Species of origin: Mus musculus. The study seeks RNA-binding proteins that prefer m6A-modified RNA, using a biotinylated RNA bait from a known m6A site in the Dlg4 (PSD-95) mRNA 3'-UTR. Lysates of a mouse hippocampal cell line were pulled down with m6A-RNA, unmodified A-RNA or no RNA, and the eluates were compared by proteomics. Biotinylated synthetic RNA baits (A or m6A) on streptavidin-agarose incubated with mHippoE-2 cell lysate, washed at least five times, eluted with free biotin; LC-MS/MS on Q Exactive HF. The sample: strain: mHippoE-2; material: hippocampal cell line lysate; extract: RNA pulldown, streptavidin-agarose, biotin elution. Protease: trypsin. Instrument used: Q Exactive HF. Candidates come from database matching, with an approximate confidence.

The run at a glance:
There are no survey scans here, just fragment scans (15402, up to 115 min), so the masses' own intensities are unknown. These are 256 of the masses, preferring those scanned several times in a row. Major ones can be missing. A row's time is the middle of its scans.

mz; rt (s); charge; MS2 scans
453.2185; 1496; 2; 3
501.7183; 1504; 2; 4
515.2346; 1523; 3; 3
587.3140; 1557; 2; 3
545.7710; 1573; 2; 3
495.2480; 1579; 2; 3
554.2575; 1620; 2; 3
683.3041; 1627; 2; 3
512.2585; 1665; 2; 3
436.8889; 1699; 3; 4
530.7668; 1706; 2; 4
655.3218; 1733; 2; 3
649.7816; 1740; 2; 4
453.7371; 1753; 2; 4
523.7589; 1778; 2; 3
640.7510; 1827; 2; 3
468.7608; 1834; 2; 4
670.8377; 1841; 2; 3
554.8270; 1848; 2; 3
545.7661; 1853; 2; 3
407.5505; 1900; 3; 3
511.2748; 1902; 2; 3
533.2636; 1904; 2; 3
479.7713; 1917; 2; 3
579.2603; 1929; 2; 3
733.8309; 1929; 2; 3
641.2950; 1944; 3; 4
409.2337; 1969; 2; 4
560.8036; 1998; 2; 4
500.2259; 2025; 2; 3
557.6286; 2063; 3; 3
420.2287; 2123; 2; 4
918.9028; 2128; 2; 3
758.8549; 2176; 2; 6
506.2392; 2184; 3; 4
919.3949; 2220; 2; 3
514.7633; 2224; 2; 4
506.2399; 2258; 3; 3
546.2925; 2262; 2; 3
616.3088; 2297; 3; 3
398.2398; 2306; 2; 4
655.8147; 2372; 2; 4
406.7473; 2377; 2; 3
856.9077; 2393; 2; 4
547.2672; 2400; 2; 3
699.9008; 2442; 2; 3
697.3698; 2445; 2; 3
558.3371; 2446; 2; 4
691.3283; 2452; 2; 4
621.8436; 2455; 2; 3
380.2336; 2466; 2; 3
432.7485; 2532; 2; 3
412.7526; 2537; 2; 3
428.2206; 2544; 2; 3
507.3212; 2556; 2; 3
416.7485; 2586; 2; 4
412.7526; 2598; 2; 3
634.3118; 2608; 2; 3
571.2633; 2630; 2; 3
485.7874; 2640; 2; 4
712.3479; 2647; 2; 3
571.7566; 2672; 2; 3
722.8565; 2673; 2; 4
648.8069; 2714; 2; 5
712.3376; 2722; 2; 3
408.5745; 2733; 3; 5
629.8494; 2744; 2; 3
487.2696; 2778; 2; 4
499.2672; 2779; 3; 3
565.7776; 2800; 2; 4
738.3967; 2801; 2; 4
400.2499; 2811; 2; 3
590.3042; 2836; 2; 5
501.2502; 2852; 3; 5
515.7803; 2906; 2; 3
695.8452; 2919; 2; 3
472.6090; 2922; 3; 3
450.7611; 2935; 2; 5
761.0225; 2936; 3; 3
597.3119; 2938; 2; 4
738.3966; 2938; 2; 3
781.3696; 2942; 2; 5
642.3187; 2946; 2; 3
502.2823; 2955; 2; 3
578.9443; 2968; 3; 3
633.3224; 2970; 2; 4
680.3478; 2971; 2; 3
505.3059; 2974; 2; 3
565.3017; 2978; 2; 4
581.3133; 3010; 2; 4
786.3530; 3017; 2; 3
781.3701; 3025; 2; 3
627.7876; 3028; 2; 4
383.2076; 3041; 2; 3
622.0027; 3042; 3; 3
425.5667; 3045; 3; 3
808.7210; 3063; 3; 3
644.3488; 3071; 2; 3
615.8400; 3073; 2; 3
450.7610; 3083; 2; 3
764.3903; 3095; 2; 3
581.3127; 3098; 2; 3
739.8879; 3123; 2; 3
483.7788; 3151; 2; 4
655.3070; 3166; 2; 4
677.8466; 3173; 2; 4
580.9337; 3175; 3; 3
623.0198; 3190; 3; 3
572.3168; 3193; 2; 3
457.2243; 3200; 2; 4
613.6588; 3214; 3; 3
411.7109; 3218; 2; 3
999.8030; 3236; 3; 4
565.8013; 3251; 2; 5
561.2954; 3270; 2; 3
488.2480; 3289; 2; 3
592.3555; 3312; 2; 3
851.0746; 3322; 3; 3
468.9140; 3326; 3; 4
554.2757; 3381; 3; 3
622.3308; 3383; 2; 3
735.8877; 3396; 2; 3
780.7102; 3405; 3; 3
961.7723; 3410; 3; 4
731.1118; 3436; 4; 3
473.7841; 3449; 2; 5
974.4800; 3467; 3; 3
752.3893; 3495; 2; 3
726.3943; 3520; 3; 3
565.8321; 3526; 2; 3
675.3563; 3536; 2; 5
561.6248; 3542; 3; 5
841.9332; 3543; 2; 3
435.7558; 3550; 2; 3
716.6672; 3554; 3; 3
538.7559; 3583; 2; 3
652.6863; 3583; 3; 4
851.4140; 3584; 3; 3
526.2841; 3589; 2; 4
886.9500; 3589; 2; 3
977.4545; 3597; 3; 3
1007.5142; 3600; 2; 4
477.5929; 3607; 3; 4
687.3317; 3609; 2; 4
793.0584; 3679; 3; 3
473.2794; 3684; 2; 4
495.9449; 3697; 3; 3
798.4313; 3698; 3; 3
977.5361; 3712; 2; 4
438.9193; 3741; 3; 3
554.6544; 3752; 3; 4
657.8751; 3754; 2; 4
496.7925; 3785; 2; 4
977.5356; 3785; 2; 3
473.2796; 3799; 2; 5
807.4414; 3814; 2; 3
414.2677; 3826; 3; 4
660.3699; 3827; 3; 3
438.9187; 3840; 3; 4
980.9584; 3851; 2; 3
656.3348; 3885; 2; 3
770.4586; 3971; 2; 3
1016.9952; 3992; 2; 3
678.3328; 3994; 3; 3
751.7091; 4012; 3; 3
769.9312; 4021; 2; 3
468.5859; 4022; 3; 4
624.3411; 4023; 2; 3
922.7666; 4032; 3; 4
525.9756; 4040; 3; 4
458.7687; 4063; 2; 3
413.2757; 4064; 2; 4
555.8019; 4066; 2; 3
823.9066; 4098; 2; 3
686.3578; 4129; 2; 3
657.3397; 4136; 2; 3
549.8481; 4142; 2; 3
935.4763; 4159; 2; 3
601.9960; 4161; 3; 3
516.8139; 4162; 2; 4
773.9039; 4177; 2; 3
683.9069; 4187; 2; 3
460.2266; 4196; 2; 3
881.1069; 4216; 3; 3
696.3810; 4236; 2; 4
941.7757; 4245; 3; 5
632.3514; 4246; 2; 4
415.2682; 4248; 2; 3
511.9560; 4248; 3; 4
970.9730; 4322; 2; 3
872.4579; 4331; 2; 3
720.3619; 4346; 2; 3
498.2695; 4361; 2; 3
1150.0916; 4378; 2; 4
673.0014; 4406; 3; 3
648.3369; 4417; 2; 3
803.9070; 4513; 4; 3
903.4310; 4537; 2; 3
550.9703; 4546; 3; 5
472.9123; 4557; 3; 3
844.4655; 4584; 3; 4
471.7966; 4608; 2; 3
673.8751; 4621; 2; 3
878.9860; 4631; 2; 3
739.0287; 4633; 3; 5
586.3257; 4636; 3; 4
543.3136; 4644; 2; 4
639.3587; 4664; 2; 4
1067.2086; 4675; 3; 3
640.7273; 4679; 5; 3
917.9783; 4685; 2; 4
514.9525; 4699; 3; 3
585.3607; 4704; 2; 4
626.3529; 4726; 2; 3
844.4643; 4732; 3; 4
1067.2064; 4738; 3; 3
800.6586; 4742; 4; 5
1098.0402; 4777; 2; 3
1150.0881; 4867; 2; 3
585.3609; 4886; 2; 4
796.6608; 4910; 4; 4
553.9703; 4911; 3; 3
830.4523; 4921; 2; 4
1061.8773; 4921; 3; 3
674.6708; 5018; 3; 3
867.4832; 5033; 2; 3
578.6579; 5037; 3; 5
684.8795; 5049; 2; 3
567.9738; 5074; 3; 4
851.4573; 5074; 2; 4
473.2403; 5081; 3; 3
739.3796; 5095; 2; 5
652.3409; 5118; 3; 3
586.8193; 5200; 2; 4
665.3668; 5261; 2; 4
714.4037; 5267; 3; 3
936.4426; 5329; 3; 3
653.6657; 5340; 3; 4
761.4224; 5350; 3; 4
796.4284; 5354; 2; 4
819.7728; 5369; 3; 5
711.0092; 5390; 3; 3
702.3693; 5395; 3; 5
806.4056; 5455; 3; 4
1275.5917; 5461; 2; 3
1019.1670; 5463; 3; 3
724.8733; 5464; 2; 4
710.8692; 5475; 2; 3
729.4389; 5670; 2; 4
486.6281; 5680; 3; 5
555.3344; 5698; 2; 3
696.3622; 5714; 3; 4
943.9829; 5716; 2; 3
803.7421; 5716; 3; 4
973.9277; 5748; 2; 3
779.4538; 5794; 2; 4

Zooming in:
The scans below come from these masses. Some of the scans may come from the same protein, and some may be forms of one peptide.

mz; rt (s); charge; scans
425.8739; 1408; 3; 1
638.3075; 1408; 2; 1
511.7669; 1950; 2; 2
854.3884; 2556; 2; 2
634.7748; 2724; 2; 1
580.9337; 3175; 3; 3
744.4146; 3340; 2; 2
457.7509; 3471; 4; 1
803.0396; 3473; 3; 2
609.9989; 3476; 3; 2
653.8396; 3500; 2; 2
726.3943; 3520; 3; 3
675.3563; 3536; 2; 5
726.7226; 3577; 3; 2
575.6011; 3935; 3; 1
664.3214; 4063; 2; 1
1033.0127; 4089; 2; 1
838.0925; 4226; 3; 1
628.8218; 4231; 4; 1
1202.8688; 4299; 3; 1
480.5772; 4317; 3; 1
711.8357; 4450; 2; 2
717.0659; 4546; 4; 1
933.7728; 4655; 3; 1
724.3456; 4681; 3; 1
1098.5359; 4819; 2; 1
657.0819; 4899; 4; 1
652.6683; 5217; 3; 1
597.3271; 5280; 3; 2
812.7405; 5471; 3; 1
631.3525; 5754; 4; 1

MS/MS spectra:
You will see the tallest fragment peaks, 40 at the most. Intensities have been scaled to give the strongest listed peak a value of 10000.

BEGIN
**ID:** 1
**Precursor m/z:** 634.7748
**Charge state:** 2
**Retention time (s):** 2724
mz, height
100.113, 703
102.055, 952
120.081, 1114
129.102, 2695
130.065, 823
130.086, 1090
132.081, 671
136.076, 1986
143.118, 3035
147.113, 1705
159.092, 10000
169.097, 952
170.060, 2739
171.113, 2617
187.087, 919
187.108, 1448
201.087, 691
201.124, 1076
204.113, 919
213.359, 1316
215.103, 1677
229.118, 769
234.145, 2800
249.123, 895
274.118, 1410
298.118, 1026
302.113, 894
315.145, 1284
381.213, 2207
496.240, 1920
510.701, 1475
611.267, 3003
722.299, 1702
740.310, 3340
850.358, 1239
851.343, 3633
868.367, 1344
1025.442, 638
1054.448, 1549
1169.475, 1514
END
Top candidate: VDWQEN(+0.98)DFSK (near certain)
Peak annotations: {"imm(E)": 102.055, "imm(F)": 120.081, "y1-H2O": 129.102, "y1-NH3": 130.086, "y1": 147.113, "imm(W)": 159.092, "a2": 187.108, "b2": 215.103, "y2": 234.145, "int(DW-CO)": 274.118, "int(DW)": 302.113, "int(WQ)": 315.145, "y3": 381.213, "y4": 496.240, "y5": 611.267, "y6-H2O": 722.299, "y6": 740.310, "y7-H2O": 850.358, "y7-NH3": 851.343, "y7": 868.367, "y8": 1054.448, "y9": 1169.475}

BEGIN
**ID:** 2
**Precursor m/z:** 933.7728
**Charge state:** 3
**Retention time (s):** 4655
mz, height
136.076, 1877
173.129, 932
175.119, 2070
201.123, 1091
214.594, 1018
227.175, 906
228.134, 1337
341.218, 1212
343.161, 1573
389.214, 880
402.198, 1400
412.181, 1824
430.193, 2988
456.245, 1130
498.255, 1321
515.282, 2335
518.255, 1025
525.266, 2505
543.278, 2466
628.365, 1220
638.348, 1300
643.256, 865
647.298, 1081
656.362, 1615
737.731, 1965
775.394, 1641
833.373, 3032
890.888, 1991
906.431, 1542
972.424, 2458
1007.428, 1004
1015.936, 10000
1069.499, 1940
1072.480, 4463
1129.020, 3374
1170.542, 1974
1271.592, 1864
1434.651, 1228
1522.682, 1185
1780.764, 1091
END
Top candidate: LSDGGLLLSYDGSSYTTYMKEEVDR (near certain)
Peak annotations: {"imm(Y)": 136.076, "a2": 173.129, "y1": 175.119, "b2": 201.123, "int(LL)": 227.175, "int(GGL)": 228.134, "int(GGLL)": 341.218, "int(DGGL)": 343.161, "y3": 389.214, "a5": 402.198, "b5-H2O": 412.181, "b5": 430.193, "a6": 515.282, "y4": 518.255, "b6-H2O": 525.266, "b6": 543.278, "a7": 628.365, "b7-H2O": 638.348, "y5": 647.298, "b7": 656.362, "y6": 775.394, "y14^2": 833.373, "y15^2": 890.888, "y7": 906.431, "y16^2": 972.424, "y17-NH3^2": 1007.428, "y17^2": 1015.936, "y8": 1069.499, "y18^2": 1072.480, "y19^2": 1129.020, "y9": 1170.542, "y10": 1271.592, "y11": 1434.651, "y15": 1780.764}

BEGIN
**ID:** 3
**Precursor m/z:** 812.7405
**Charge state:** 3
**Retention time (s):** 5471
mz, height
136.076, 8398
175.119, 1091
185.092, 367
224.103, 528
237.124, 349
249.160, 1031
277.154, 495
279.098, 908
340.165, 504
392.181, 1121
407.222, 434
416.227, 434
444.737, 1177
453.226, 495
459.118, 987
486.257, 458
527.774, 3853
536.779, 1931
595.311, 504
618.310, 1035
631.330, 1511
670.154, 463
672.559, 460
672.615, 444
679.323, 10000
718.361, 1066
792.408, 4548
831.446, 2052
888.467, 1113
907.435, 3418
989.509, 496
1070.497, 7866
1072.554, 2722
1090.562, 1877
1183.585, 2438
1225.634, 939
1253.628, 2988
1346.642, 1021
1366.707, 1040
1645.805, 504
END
Top candidate: RFQAQSLGTTYIYDIPEMFR (near certain)
Peak annotations: {"imm(Y)": 136.076, "y1": 175.119, "int(YI-CO)": 249.160, "int(YI)": 277.154, "int(YD)": 279.098, "y5^2": 340.165, "int(IYD)": 392.181, "b7-H2O^2": 407.222, "b7^2": 416.227, "b8^2": 444.737, "y3": 453.226, "b9-H2O^2": 486.257, "b10-H2O^2": 536.779, "b11-H2O^2": 618.310, "b5": 631.330, "y5": 679.323, "b6": 718.361, "y6": 792.408, "b7": 831.446, "b8": 888.467, "y7": 907.435, "b9": 989.509, "y8": 1070.497, "b10-H2O": 1072.554, "b10": 1090.562, "y9": 1183.585, "a11": 1225.634, "b11": 1253.628, "y10": 1346.642, "b12": 1366.707}

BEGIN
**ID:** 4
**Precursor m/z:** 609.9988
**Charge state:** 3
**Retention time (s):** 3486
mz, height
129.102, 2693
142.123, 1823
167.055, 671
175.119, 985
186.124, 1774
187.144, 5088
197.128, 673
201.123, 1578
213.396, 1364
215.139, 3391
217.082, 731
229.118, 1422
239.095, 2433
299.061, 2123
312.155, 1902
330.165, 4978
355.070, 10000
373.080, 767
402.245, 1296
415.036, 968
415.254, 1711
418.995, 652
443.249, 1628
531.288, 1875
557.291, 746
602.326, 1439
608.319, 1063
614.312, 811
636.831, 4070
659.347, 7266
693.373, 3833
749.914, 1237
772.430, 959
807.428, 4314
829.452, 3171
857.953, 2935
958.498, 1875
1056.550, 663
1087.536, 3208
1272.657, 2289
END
Top candidate: ITDIIGKEEGLGAENLR (near certain)
Peak annotations: {"y1": 175.119, "int(GK)": 186.124, "a2": 187.144, "b2-H2O": 197.128, "int(DI-CO)": 201.123, "b2": 215.139, "int(TD)": 217.082, "int(DI)": 229.118, "b3-H2O": 312.155, "b3": 330.165, "y3": 402.245, "a4": 415.254, "b4": 443.249, "y4": 531.288, "y5": 602.326, "y11^2": 608.319, "y12^2": 636.831, "y6": 659.347, "y13^2": 693.373, "y14^2": 749.914, "y7": 772.430, "y15^2": 807.428, "y8": 829.452, "y16^2": 857.953, "y9": 958.498, "b10": 1056.550, "y10": 1087.536, "y12": 1272.657}

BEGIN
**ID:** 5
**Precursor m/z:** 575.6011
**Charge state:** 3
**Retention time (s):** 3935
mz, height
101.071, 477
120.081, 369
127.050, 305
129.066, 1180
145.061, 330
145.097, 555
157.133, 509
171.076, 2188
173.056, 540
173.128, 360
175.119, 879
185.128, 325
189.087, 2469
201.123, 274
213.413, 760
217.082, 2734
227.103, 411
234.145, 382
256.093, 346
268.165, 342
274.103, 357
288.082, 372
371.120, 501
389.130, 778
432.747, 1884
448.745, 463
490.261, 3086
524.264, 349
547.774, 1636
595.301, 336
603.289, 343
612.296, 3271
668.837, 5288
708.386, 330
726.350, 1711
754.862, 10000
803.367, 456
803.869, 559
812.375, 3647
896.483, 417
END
Top candidate: TDGDIEDDRLAAMFR (near certain)
Peak annotations: {"imm(F)": 120.081, "int(DG-CO)": 145.061, "int(LA-CO)": 157.133, "int(DG)": 173.056, "y1": 175.119, "int(LA)": 185.128, "a2": 189.087, "b2": 217.082, "b3-H2O": 256.093, "b3": 274.103, "int(DGD)": 288.082, "b4-H2O": 371.120, "b4": 389.130, "y7^2": 432.747, "y8^2": 490.261, "y4": 524.264, "y9^2": 547.774, "y5": 595.301, "y10-H2O^2": 603.289, "y10^2": 612.296, "y11^2": 668.837, "y6": 708.386, "y12^2": 726.350, "y13^2": 754.862, "y14-H2O^2": 803.367, "y14-NH3^2": 803.869, "y14^2": 812.375}

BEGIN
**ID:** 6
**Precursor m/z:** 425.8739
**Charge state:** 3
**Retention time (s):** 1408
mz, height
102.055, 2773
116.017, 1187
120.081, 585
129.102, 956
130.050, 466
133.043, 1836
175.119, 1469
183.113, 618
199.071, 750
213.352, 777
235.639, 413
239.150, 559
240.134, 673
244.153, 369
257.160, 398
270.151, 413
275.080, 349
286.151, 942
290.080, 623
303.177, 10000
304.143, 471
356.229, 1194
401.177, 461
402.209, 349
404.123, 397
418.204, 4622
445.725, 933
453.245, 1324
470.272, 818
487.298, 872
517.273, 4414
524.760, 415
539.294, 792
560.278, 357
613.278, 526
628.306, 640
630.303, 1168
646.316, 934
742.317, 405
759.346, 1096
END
Top candidate: KQVNC(+57.02)EVDQR (near certain)
Peak annotations: {"imm(E)": 102.055, "b2-H2O^2": 120.081, "imm(C(cam))": 133.043, "y1": 175.119, "b4^2": 235.639, "b2-H2O": 239.150, "b2-NH3": 240.134, "b2": 257.160, "int(NC(+57.02))": 275.080, "y2-NH3": 286.151, "int(C(+57.02)E)": 290.080, "y2": 303.177, "b3": 356.229, "y3-NH3": 401.177, "int(NC(+57.02)E)": 404.123, "y3": 418.204, "b4-NH3": 453.245, "b4": 470.272, "y4": 517.273, "b5-NH3": 613.278, "y5-H2O": 628.306, "b5": 630.303, "y5": 646.316, "b6-NH3": 742.317, "b6": 759.346}

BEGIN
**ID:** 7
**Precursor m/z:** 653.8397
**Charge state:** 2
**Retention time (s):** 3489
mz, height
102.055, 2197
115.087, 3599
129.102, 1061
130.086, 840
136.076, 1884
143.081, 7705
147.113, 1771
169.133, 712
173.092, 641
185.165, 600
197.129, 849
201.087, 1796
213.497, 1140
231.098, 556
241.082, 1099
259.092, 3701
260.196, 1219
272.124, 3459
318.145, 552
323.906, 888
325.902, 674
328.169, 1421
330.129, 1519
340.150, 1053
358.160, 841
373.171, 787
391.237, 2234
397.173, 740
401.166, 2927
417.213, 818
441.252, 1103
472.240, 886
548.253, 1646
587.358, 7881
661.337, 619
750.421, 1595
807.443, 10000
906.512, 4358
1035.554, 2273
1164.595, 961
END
Top candidate: AAEEVGYPVMIK (near certain)
Peak annotations: {"imm(E)": 102.055, "a2": 115.087, "y1-H2O": 129.102, "y1-NH3": 130.086, "imm(Y)": 136.076, "b2": 143.081, "y1": 147.113, "int(PV-CO)": 169.133, "int(AE-CO)": 173.092, "int(PV)": 197.129, "int(AE)": 201.087, "int(EE-CO)": 231.098, "int(EE-H2O)": 241.082, "int(EE)": 259.092, "y2": 260.196, "b3": 272.124, "int(GYP)": 318.145, "int(PVM)": 328.169, "int(AEE)": 330.129, "int(EEV-H2O)": 340.150, "int(EEV)": 358.160, "a4": 373.171, "y3": 391.237, "b4": 401.166, "int(VGYP)": 417.213, "int(PVMI)": 441.252, "y5": 587.358, "y6": 750.421, "y7": 807.443, "y8": 906.512, "y9": 1035.554, "y10": 1164.595}

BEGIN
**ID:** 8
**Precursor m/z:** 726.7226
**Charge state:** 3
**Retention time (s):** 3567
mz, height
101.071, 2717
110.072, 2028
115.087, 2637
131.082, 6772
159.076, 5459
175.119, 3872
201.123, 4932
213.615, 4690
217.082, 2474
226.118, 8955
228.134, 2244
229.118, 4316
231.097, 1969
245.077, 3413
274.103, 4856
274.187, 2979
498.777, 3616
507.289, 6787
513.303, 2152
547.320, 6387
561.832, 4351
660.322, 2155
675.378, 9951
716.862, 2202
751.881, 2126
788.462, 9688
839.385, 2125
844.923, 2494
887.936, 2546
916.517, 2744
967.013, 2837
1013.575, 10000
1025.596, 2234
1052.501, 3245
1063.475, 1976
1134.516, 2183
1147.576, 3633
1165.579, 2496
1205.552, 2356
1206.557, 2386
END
Top candidate: VQ(+0.98)QAELHTGSLPQIQSTALR (likely) or VQQ(+0.98)AELHTGSLPQIQSTALR (long shot)
Peak annotations (best match): {"imm(Q)": 101.071, "imm(H)": 110.072, "int(TG-CO)": 131.082, "int(TG)": 159.076, "y1": 175.119, "a2": 201.123, "int(PQ)": 226.118, "b2": 229.118, "y9-NH3^2": 498.777, "y9^2": 507.289, "y5": 547.320, "y6": 675.378, "y7": 788.462, "y8": 916.517, "y18-NH3^2": 967.013, "y9": 1013.575, "b10": 1052.501, "b11-H2O": 1147.576, "b11": 1165.579}

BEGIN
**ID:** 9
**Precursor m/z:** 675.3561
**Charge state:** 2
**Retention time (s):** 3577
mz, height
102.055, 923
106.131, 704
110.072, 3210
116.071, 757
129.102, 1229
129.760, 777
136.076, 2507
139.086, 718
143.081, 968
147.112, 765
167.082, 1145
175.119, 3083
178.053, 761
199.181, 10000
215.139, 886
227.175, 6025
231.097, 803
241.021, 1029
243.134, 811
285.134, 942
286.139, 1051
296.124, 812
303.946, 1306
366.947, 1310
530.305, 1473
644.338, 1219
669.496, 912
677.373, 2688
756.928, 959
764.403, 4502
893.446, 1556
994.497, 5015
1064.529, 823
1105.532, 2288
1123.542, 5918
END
Top candidate: LLETESFQLNR (near certain)
Peak annotations: {"imm(E)": 102.055, "y1": 175.119, "a2": 199.181, "int(LE-CO)": 215.139, "b2": 227.175, "int(ET)": 231.097, "int(LE)": 243.134, "y4": 530.305, "y5": 677.373, "y6": 764.403, "y7": 893.446, "y8": 994.497, "y9-H2O": 1105.532, "y9": 1123.542}

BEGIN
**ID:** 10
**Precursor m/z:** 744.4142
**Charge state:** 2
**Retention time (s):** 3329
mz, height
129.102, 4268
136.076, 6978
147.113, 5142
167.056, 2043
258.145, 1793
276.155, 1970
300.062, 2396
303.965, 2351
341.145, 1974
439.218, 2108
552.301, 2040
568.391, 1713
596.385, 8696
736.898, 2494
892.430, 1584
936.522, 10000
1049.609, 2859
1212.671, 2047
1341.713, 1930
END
Top candidate: RILNVPQDLYEK (very likely)
Peak annotations: {"y1-H2O": 129.102, "imm(Y)": 136.076, "y1": 147.113, "y2-H2O": 258.145, "y2": 276.155, "int(PQD)": 341.145, "y3": 439.218, "y4": 552.301, "a5": 568.391, "b5": 596.385, "y7": 892.430, "b8": 936.522, "b9": 1049.609, "b10": 1212.671, "b11": 1341.713}

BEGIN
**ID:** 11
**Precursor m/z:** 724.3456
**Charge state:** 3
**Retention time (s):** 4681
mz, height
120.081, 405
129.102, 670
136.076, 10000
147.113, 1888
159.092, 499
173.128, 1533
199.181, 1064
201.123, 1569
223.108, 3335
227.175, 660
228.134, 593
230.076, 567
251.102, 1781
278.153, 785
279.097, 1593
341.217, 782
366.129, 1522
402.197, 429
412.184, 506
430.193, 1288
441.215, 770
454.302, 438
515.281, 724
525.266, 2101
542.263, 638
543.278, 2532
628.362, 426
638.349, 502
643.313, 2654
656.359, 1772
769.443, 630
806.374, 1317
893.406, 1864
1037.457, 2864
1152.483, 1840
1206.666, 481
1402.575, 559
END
Compared with scan 2, the neutral mass is about 628.28 Da lighter. Shared peaks include scan 2's b2, b5, b6 and b7. Moved by the same mass: that scan's y6 to 147.113 (y1 here), y7 to 278.153 (y2 here), y8 to 441.215 (y3 here), y9 to 542.263 (y4 here), y10 to 643.313 (y5 here).
Top candidate: LSDGGLLLSYDGSSYTTYMK (near certain)
Peak annotations: {"y1-H2O": 129.102, "imm(Y)": 136.076, "y1": 147.113, "a2": 173.128, "int(LL-CO)": 199.181, "b2": 201.123, "int(SY-CO)": 223.108, "int(LL)": 227.175, "int(GGL)": 228.134, "int(DGG)": 230.076, "int(SY)": 251.102, "y2": 278.153, "int(YD)": 279.097, "int(GGLL)": 341.217, "int(SYD)": 366.129, "a5": 402.197, "b5-H2O": 412.184, "b5": 430.193, "y3": 441.215, "a6": 515.281, "b6-H2O": 525.266, "y4": 542.263, "b6": 543.278, "a7": 628.362, "b7-H2O": 638.349, "y5": 643.313, "b7": 656.359, "b8": 769.443, "y6": 806.374, "y7": 893.406, "y9": 1037.457, "y10": 1152.483, "y12": 1402.575}

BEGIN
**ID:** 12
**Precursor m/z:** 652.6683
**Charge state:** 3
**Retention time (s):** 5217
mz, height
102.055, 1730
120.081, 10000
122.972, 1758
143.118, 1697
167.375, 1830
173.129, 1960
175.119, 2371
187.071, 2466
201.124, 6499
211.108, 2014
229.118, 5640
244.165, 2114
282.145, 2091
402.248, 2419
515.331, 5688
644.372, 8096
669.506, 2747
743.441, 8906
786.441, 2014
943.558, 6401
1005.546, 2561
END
Top candidate: EVFFM(+15.99)NTQSIVQ(+0.98)LVQR (very likely)
Peak annotations: {"a1": 102.055, "imm(F)": 120.081, "y1": 175.119, "a2": 201.124, "b2-H2O": 211.108, "b2": 229.118, "y3": 402.248, "y4": 515.331, "y5": 644.372, "y6": 743.441, "y8": 943.558}

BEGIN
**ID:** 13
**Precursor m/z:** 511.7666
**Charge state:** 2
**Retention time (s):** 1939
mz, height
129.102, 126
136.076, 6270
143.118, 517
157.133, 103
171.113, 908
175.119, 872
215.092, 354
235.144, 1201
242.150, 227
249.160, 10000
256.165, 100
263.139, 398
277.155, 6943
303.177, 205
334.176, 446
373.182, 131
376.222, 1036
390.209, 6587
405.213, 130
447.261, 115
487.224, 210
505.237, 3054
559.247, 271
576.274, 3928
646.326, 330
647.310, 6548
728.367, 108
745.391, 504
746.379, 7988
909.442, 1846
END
Top candidate: IYVAAN(+0.98)SGAR (near certain)
Peak annotations: {"imm(Y)": 136.076, "int(VA-CO)": 143.118, "int(VA)": 171.113, "y1": 175.119, "int(YV-CO)": 235.144, "int(VAA)": 242.150, "a2": 249.160, "int(YV)": 263.139, "b2": 277.155, "y3": 303.177, "int(YVA)": 334.176, "y4-NH3": 373.182, "b3": 376.222, "y4": 390.209, "int(YVAA)": 405.213, "b4": 447.261, "y5-H2O": 487.224, "y5": 505.237, "y6-NH3": 559.247, "y6": 576.274, "y7": 647.310, "y8-H2O": 728.367, "y8": 746.379, "y9": 909.442}

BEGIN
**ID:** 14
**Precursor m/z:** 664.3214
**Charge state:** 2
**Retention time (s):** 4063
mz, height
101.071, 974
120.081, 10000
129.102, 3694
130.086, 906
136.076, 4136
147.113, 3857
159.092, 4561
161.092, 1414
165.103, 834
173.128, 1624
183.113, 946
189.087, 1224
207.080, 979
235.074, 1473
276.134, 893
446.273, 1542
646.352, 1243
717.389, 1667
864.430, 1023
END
Top candidate: TSFQM(+15.99)AAEWLK (near certain)
Peak annotations: {"imm(Q)": 101.071, "imm(F)": 120.081, "y1-H2O": 129.102, "y1-NH3": 130.086, "y1": 147.113, "imm(W)": 159.092, "a2": 161.092, "b2": 189.087, "int(FQ)": 276.134, "y3": 446.273, "y5": 646.352, "y6": 717.389, "y7": 864.430}

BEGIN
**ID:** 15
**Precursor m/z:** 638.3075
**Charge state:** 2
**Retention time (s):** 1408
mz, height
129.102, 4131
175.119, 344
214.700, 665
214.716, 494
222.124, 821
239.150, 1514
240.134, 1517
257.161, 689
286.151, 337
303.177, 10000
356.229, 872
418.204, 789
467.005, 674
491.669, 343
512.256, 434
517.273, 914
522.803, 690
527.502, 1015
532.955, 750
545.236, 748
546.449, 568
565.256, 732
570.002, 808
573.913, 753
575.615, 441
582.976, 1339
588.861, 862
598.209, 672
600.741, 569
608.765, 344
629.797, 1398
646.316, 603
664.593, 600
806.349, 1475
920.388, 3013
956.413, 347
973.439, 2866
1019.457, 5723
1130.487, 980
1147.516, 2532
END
The same neutral mass as scan 6, in a different charge state and at about the same time. Shared peaks include that scan's b2, b3, y1, y2, y3, y4 and y5.
Top candidate: KQVNC(+57.02)EVDQR (near certain)
Peak annotations: {"y1": 175.119, "b2-H2O": 239.150, "b2-NH3": 240.134, "b2": 257.161, "y2-NH3": 286.151, "y2": 303.177, "b3": 356.229, "y3": 418.204, "y4": 517.273, "y9-H2O^2": 565.256, "p-NH3^2": 629.797, "y5": 646.316, "y6": 806.349, "y7": 920.388, "b8-NH3": 956.413, "b8": 973.439, "y8": 1019.457, "y9-NH3": 1130.487, "y9": 1147.516}

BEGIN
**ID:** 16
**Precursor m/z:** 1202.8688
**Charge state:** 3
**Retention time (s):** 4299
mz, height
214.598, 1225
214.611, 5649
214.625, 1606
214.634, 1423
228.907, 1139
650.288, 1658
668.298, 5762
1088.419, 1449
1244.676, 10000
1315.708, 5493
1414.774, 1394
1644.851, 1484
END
Top candidate: TADHTAAPTADGDDEEM(+15.99)M(+15.99)ATEVAPSSVVELTDLGK (toss-up)
Peak annotations: {"b7-H2O": 650.288, "b7": 668.298, "y12": 1244.676, "y13": 1315.708, "y14": 1414.774, "y16": 1644.851}

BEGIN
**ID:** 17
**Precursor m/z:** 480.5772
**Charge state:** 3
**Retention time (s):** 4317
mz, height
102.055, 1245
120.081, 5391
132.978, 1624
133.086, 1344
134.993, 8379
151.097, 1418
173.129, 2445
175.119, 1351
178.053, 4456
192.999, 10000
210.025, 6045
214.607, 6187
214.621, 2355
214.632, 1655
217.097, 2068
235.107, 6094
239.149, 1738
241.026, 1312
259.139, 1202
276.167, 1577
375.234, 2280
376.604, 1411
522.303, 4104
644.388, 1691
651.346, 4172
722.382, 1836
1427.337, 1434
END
Top candidate: DFTVASPAEFVTR (near certain)
Peak annotations: {"imm(E)": 102.055, "imm(F)": 120.081, "y1": 175.119, "a2": 235.107, "y2-NH3": 259.139, "y2": 276.167, "y3": 375.234, "y4": 522.303, "y5": 651.346, "y6": 722.382}

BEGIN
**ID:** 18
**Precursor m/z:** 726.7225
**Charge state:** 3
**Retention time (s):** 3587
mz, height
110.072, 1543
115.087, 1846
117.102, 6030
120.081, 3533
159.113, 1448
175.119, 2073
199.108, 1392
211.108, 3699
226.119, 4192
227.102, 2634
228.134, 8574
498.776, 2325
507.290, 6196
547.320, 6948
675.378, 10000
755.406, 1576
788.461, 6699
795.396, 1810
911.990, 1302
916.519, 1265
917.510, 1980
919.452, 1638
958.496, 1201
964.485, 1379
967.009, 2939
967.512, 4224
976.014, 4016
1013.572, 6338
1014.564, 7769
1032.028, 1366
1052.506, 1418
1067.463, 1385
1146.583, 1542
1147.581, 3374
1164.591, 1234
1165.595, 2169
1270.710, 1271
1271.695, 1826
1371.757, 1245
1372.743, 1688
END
Top candidate: not identified

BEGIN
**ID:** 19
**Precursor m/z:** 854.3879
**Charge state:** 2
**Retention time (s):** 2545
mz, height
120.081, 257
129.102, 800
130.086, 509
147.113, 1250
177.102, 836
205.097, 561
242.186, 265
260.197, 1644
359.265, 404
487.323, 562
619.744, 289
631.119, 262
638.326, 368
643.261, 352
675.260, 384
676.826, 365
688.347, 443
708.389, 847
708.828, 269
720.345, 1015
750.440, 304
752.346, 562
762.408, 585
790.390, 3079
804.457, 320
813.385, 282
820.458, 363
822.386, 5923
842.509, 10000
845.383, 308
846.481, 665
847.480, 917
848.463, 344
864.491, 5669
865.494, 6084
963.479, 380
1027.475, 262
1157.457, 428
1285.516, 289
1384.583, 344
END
Top candidate: GFSGGM(+15.99)KDM(+15.99)YDQVLK (near certain)
Peak annotations: {"imm(F)": 120.081, "y1-H2O": 129.102, "y1-NH3": 130.086, "y1": 147.113, "a2": 177.102, "b2": 205.097, "y2-H2O": 242.186, "y2": 260.197, "y3": 359.265, "y4": 487.323, "b12^2": 675.260, "y12-CH4SO^2": 676.826, "y12^2": 708.828, "y13-CH4SO^2": 720.345, "y13^2": 752.346, "p-CH4SO^2": 822.386, "p-H2O^2": 845.383, "y8-CH4SO": 963.479, "y8": 1027.475, "b11-CH4SO": 1157.457, "b12-CH4SO": 1285.516, "b13-CH4SO": 1384.583}

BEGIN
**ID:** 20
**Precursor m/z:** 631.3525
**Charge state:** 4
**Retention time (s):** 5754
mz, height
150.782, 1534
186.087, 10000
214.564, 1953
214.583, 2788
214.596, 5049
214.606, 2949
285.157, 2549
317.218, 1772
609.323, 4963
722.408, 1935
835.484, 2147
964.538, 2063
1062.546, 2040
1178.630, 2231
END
Top candidate: GQVLPAHTLLNTVDVELIYEGIK (very likely)
Peak annotations: {"b2": 186.087, "b3": 285.157, "y3": 317.218, "y5": 609.323, "y6": 722.408, "y8": 964.538, "y10": 1178.630}

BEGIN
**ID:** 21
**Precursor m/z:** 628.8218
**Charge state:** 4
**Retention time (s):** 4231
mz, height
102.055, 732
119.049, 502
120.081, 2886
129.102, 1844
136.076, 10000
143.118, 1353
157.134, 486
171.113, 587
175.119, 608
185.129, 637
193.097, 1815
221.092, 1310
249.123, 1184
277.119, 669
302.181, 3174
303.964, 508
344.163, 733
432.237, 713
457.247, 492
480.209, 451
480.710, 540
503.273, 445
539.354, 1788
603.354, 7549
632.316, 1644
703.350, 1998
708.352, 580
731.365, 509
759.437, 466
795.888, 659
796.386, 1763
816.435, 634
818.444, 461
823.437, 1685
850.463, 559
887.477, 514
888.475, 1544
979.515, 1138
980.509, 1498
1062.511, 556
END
Top candidate: GYVKDVDDGLKAAEEVGYPVM(+15.99)IK (very likely)
Peak annotations: {"imm(E)": 102.055, "y1-H2O": 129.102, "imm(Y)": 136.076, "a2": 193.097, "b2": 221.092, "y5^2": 302.181, "int(PVM(+15.99))": 344.163, "int(PVM(+15.99)I)": 457.247, "y5-CH4SO": 539.354, "y5": 603.354, "b14^2": 731.365, "y7-CH4SO": 759.437, "b15^2": 795.888, "y7": 823.437, "b10": 1062.511}
Probably mixed in: AVC(+57.02)M(+15.99)LSNTTAIAEAWAR, charge 3, m/z 627.64; its peaks: b2 171.113, y1 175.119, y3 432.237, y4 503.273, y5 632.316, y6 703.350, y7 816.435, y8 887.477

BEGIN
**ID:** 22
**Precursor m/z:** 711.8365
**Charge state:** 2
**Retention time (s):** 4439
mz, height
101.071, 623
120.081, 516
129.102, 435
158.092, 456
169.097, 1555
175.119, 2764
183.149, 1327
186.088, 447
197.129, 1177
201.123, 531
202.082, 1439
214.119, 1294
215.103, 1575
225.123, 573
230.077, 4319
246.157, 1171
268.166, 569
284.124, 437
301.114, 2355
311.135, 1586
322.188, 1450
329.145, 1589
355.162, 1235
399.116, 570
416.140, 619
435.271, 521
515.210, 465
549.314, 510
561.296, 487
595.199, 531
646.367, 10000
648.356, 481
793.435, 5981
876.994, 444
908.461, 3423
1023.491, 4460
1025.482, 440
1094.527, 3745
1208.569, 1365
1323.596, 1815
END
Top candidate: VN(+0.98)NADDFPNLFR (near certain)
Peak annotations: {"imm(F)": 120.081, "y1-NH3": 158.092, "y1": 175.119, "int(NA)": 186.088, "int(N(+0.98)N-CO)": 202.082, "b2": 215.103, "int(N(+0.98)N)": 230.077, "int(N(+0.98)NA)": 301.114, "b3-H2O": 311.135, "y2": 322.188, "b3": 329.145, "int(N(+0.98)NAD)": 416.140, "y3": 435.271, "b5": 515.210, "y4": 549.314, "y5": 646.367, "y6": 793.435, "y7": 908.461, "y8": 1023.491, "y9": 1094.527, "y10": 1208.569, "y11": 1323.596}

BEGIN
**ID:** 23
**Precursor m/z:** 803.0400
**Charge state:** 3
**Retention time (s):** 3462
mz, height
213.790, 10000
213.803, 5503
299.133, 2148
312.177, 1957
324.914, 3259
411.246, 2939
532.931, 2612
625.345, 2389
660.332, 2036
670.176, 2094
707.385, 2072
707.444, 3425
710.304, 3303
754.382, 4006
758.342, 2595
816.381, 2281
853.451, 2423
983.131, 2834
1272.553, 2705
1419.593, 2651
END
Top candidate: QSPNSYVVIM(+15.99)N(+0.98)GSC(+57.02)VEVDVHR (very likely)
Peak annotations: {"int(SPN)": 299.133, "y2": 312.177, "y3": 411.246, "y5": 625.345, "int(PNSYVV)": 660.332, "y12^2": 710.304, "y6": 754.382, "b7-H2O": 758.342, "y14^2": 816.381, "y7": 853.451, "y11": 1272.553, "y12": 1419.593}

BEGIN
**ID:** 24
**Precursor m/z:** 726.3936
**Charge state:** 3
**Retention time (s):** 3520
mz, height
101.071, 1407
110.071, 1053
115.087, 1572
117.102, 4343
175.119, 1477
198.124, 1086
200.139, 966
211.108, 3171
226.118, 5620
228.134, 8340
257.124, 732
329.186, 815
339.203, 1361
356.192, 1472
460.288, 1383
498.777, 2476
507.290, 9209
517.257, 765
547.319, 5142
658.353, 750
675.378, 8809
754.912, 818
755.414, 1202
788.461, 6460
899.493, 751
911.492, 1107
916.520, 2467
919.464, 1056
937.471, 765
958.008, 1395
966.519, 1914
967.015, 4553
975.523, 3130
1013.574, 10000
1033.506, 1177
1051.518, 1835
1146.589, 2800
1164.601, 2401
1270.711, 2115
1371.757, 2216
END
Top candidate: VQQAELHTGSLPQIQSTALR (near certain)
Peak annotations: {"imm(Q)": 101.071, "imm(H)": 110.071, "y1": 175.119, "int(PQ-CO)": 198.124, "a2": 200.139, "b2-NH3": 211.108, "int(PQ)": 226.118, "b2": 228.134, "int(QQ)": 257.124, "y6-H2O^2": 329.186, "int(LPQ)": 339.203, "b3": 356.192, "y4": 460.288, "y9-NH3^2": 498.777, "y9^2": 507.290, "b10-H2O^2": 517.257, "y5": 547.319, "y6-NH3": 658.353, "y6": 675.378, "y14^2": 754.912, "y14^2+i": 755.414, "y7": 788.461, "y8-NH3": 899.493, "y17^2": 911.492, "y8": 916.520, "y18-H2O^2": 966.519, "y18-NH3^2": 967.015, "y18^2": 975.523, "y9": 1013.574, "b10-H2O": 1033.506, "b10": 1051.518, "b11-H2O": 1146.589, "b11": 1164.601, "y12": 1270.711, "y13": 1371.757}

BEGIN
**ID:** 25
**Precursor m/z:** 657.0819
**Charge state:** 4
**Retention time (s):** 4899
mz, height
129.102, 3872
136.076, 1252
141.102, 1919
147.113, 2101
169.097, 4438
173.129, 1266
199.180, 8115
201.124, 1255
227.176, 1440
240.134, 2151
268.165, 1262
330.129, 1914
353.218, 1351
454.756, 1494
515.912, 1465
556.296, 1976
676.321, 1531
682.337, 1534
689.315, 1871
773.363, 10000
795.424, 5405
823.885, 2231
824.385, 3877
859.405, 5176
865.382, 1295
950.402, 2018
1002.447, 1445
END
Top candidate: IIEEAPAAIATPAVFEHMEQC(+57.02)AVK (very likely)
Peak annotations: {"y1-H2O": 129.102, "int(AP-CO)": 141.102, "y1": 147.113, "int(AP)": 169.097, "a2": 199.180, "b2": 227.176, "int(APA)": 240.134, "int(PAV)": 268.165, "int(EEA)": 330.129, "int(PAAI)": 353.218, "y13^3": 515.912, "b5": 556.296, "y11^2": 689.315, "y13^2": 773.363, "b8": 795.424, "y14^2": 823.885, "y14^2+i": 824.385, "y15^2": 859.405, "y7": 865.382, "y8": 1002.447}

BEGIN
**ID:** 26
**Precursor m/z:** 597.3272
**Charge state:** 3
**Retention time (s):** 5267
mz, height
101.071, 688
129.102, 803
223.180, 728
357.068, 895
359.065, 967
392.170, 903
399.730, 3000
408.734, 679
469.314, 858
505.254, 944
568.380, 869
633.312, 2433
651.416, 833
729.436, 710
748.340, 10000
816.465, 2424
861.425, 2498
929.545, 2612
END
Top candidate: KNLLVTM(+15.99)LIDQLC(+57.02)GR (near certain)
Peak annotations: {"imm(Q)": 101.071, "y3": 392.170, "b7-H2O^2": 399.730, "b7^2": 408.734, "b4": 469.314, "y4": 505.254, "b5": 568.380, "y5": 633.312, "b6-H2O": 651.416, "y6": 748.340, "b7": 816.465, "y7": 861.425, "b8": 929.545}

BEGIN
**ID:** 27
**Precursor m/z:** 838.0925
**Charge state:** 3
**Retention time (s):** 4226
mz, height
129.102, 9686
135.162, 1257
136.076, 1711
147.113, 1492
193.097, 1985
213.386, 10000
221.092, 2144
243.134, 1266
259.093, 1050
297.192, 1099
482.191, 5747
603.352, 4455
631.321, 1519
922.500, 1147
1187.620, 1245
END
Top candidate: GYVKDVDDGLKAAEEVGYPVM(+15.99)IK (toss-up)
Peak annotations: {"y1-H2O": 129.102, "imm(Y)": 136.076, "y1": 147.113, "a2": 193.097, "b2": 221.092, "y5": 603.352, "b12^2": 631.321, "y8": 922.500}

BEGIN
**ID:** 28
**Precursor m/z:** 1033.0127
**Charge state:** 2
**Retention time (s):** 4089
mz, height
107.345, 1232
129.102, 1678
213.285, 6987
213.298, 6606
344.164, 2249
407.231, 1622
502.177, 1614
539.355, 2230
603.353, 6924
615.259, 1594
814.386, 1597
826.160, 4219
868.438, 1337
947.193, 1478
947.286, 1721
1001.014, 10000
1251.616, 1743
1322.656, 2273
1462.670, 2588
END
Top candidate: DVDDGLKAAEEVGYPVM(+15.99)IK (very likely)
Peak annotations: {"y1-H2O": 129.102, "int(PVM(+15.99))": 344.164, "y3": 407.231, "b5": 502.177, "y5-CH4SO": 539.355, "y5": 603.353, "b6": 615.259, "b8": 814.386, "y16^2": 868.438, "p-CH4SO^2": 1001.014, "y11": 1251.616, "y12": 1322.656, "b14": 1462.670}

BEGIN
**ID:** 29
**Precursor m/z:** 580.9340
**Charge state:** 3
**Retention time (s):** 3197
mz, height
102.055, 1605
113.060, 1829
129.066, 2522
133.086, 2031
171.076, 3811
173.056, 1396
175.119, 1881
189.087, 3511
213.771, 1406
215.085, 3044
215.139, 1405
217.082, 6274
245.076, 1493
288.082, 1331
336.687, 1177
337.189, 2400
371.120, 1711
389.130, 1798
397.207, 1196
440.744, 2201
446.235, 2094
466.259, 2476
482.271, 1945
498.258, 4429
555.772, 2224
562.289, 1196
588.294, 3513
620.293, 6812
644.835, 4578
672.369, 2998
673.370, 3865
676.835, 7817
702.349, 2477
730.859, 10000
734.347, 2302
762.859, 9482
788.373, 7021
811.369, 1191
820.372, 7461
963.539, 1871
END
Compared with scan 5, the neutral mass is about 16.00 Da heavier. The peaks in common include that scan's b2, b4 and y1. Moved by the same mass, divided by the ion's charge: that scan's y7^2 to 440.744, y8^2 to 498.258, y9^2 to 555.772, y10^2 to 620.293, y11^2 to 676.835.
Top candidate: TDGDIEDDRLAAM(+15.99)FR (near certain)
Peak annotations: {"imm(E)": 102.055, "int(DG)": 173.056, "y1": 175.119, "a2": 189.087, "b2": 217.082, "int(ED)": 245.076, "int(DGD)": 288.082, "b4-H2O": 371.120, "b4": 389.130, "y7^2": 440.744, "y8-CH4SO^2": 466.259, "y8^2": 498.258, "y9^2": 555.772, "y10-CH4SO^2": 588.294, "y10^2": 620.293, "y11-CH4SO^2": 644.835, "y11^2": 676.835, "y12-CH4SO^2": 702.349, "y13-CH4SO^2": 730.859, "y12^2": 734.347, "y13^2": 762.859, "y14-CH4SO^2": 788.373, "y14-H2O^2": 811.369, "y14^2": 820.372}

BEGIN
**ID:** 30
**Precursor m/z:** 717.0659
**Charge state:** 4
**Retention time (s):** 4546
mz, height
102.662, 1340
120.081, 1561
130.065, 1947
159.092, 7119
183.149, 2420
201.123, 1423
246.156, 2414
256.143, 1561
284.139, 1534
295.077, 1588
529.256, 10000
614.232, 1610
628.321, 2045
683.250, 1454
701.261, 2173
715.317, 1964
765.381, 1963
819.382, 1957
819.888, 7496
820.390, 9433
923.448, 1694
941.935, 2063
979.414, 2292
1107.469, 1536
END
Top candidate: M(+15.99)M(+15.99)YGVSPWGDAPIDFENSAHVPC(+57.02)PR (very likely)
Peak annotations: {"imm(F)": 120.081, "imm(W)": 159.092, "int(PW-CO)": 256.143, "int(PW)": 284.139, "b2": 295.077, "y4": 529.256, "b5": 614.232, "y5": 628.321, "b6-H2O": 683.250, "b6": 701.261, "y6": 765.381, "y7-NH3": 819.382, "y14^2": 819.888, "y14^2+i": 820.390, "y8": 923.448}

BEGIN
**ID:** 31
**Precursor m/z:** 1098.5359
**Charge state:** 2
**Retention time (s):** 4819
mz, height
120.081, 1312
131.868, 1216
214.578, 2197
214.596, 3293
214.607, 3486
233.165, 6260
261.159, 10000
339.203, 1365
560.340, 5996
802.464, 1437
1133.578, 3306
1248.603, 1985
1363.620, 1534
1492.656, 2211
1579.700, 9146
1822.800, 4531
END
Top candidate: FIIGSVSEDN(+0.98)SEDEISNLVK (very likely)
Peak annotations: {"imm(F)": 120.081, "a2": 233.165, "b2": 261.159, "y5": 560.340, "y7": 802.464, "y10": 1133.578, "y11": 1248.603, "y12": 1363.620, "y13": 1492.656, "y14": 1579.700, "y17": 1822.800}

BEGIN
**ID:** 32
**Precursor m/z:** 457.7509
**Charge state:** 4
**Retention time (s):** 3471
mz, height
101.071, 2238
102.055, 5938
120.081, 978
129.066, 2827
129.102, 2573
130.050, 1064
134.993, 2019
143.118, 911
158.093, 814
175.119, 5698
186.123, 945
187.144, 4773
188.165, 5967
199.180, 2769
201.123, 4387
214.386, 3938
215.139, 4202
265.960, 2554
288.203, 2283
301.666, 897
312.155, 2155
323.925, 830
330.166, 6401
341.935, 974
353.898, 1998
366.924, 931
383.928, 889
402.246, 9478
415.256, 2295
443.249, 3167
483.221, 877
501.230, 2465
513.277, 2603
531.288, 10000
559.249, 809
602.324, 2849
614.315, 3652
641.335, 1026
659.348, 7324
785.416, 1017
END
The same neutral mass as scan 4, in a different charge state and at about the same time. Shared peaks include scan 4's b2, b3, b4, y1, y3, y4, y5 and y6.
Top candidate: ITDIIGKEEGLGAENLR (near certain)
Peak annotations: {"int(GA-CO)": 101.071, "imm(E)": 102.055, "int(GA)": 129.066, "y1-NH3": 158.093, "y1": 175.119, "int(GK)": 186.123, "a2": 187.144, "b2": 215.139, "y2": 288.203, "y5^2": 301.666, "b3-H2O": 312.155, "b3": 330.166, "y3": 402.246, "a4": 415.256, "b4": 443.249, "y4-H2O": 513.277, "y4": 531.288, "y5": 602.324, "y6-H2O": 641.335, "y6": 659.348}

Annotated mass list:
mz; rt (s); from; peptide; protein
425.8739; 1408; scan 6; KQVNC(+57.02)EVDQR; Acaca
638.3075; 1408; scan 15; KQVNC(+57.02)EVDQR; Acaca
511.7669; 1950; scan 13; IYVAAN(+0.98)SGAR; Acaca
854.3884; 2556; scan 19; GFSGGM(+15.99)KDM(+15.99)YDQVLK; Acaca
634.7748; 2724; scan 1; VDWQEN(+0.98)DFSK; Acaca
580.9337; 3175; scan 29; TDGDIEDDRLAAM(+15.99)FR; Acaca
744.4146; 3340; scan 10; RILNVPQDLYEK; Acaca
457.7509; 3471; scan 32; ITDIIGKEEGLGAENLR; Acaca
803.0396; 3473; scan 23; QSPNSYVVIM(+15.99)N(+0.98)GSC(+57.02)VEVDVHR; Acaca
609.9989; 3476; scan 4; ITDIIGKEEGLGAENLR; Acaca
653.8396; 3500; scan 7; AAEEVGYPVMIK; Acaca
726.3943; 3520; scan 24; VQQAELHTGSLPQIQSTALR; Acaca
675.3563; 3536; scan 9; LLETESFQLNR; Acaca
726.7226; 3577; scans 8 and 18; VQ(+0.98)QAELHTGSLPQIQSTALR (site uncertain); Acaca
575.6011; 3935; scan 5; TDGDIEDDRLAAMFR; Acaca
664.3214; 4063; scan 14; TSFQM(+15.99)AAEWLK; Xpo5
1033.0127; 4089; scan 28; DVDDGLKAAEEVGYPVM(+15.99)IK; Acaca
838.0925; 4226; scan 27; GYVKDVDDGLKAAEEVGYPVM(+15.99)IK (uncertain); Acaca, if the peptide is right
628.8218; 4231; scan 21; GYVKDVDDGLKAAEEVGYPVM(+15.99)IK; Acaca
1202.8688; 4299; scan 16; TADHTAAPTADGDDEEM(+15.99)M(+15.99)ATEVAPSSVVELTDLGK (uncertain); Xpo5, if the peptide is right
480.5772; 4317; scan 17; DFTVASPAEFVTR; Acaca (or a close relative)
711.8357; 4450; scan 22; VN(+0.98)NADDFPNLFR; Acaca
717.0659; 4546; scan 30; M(+15.99)M(+15.99)YGVSPWGDAPIDFENSAHVPC(+57.02)PR; Acaca
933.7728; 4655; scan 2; LSDGGLLLSYDGSSYTTYMKEEVDR; Acaca
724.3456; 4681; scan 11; LSDGGLLLSYDGSSYTTYMK; Acaca
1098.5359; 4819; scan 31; FIIGSVSEDN(+0.98)SEDEISNLVK; Acaca
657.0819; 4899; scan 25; IIEEAPAAIATPAVFEHMEQC(+57.02)AVK; Acaca
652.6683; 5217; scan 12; EVFFM(+15.99)NTQSIVQ(+0.98)LVQR; Acaca (or a close relative)
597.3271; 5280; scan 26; KNLLVTM(+15.99)LIDQLC(+57.02)GR; Acaca
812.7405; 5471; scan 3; RFQAQSLGTTYIYDIPEMFR; Acaca
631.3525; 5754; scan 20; GQVLPAHTLLNTVDVELIYEGIK; Acaca

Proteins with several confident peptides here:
- Scans 1, 2, 3, 4, 5, 6, 7, 8, 9, 10, 11, 12, 13, 15, 17, 19, 20, 21, 22, 23, 24, 25, 26, 28, 29, 30, 31 and 32: 24 peptides of Acetyl-CoA carboxylase 1 (Acaca, Q5SWU9). These scans cover residues 19-38, 98-110, 266-310, 323-334, 386-409, 477-501, 596-606, 657-679, 687-732, 825-844, 958-973, 1036-1050, 1294-1308, 1337-1346, 1586-1605, 1713-1722, 1781-1797 and 2047-2061 of its 2345 residues. 2 of the peptides could also come from a close relative. Scan 27 may belong here too.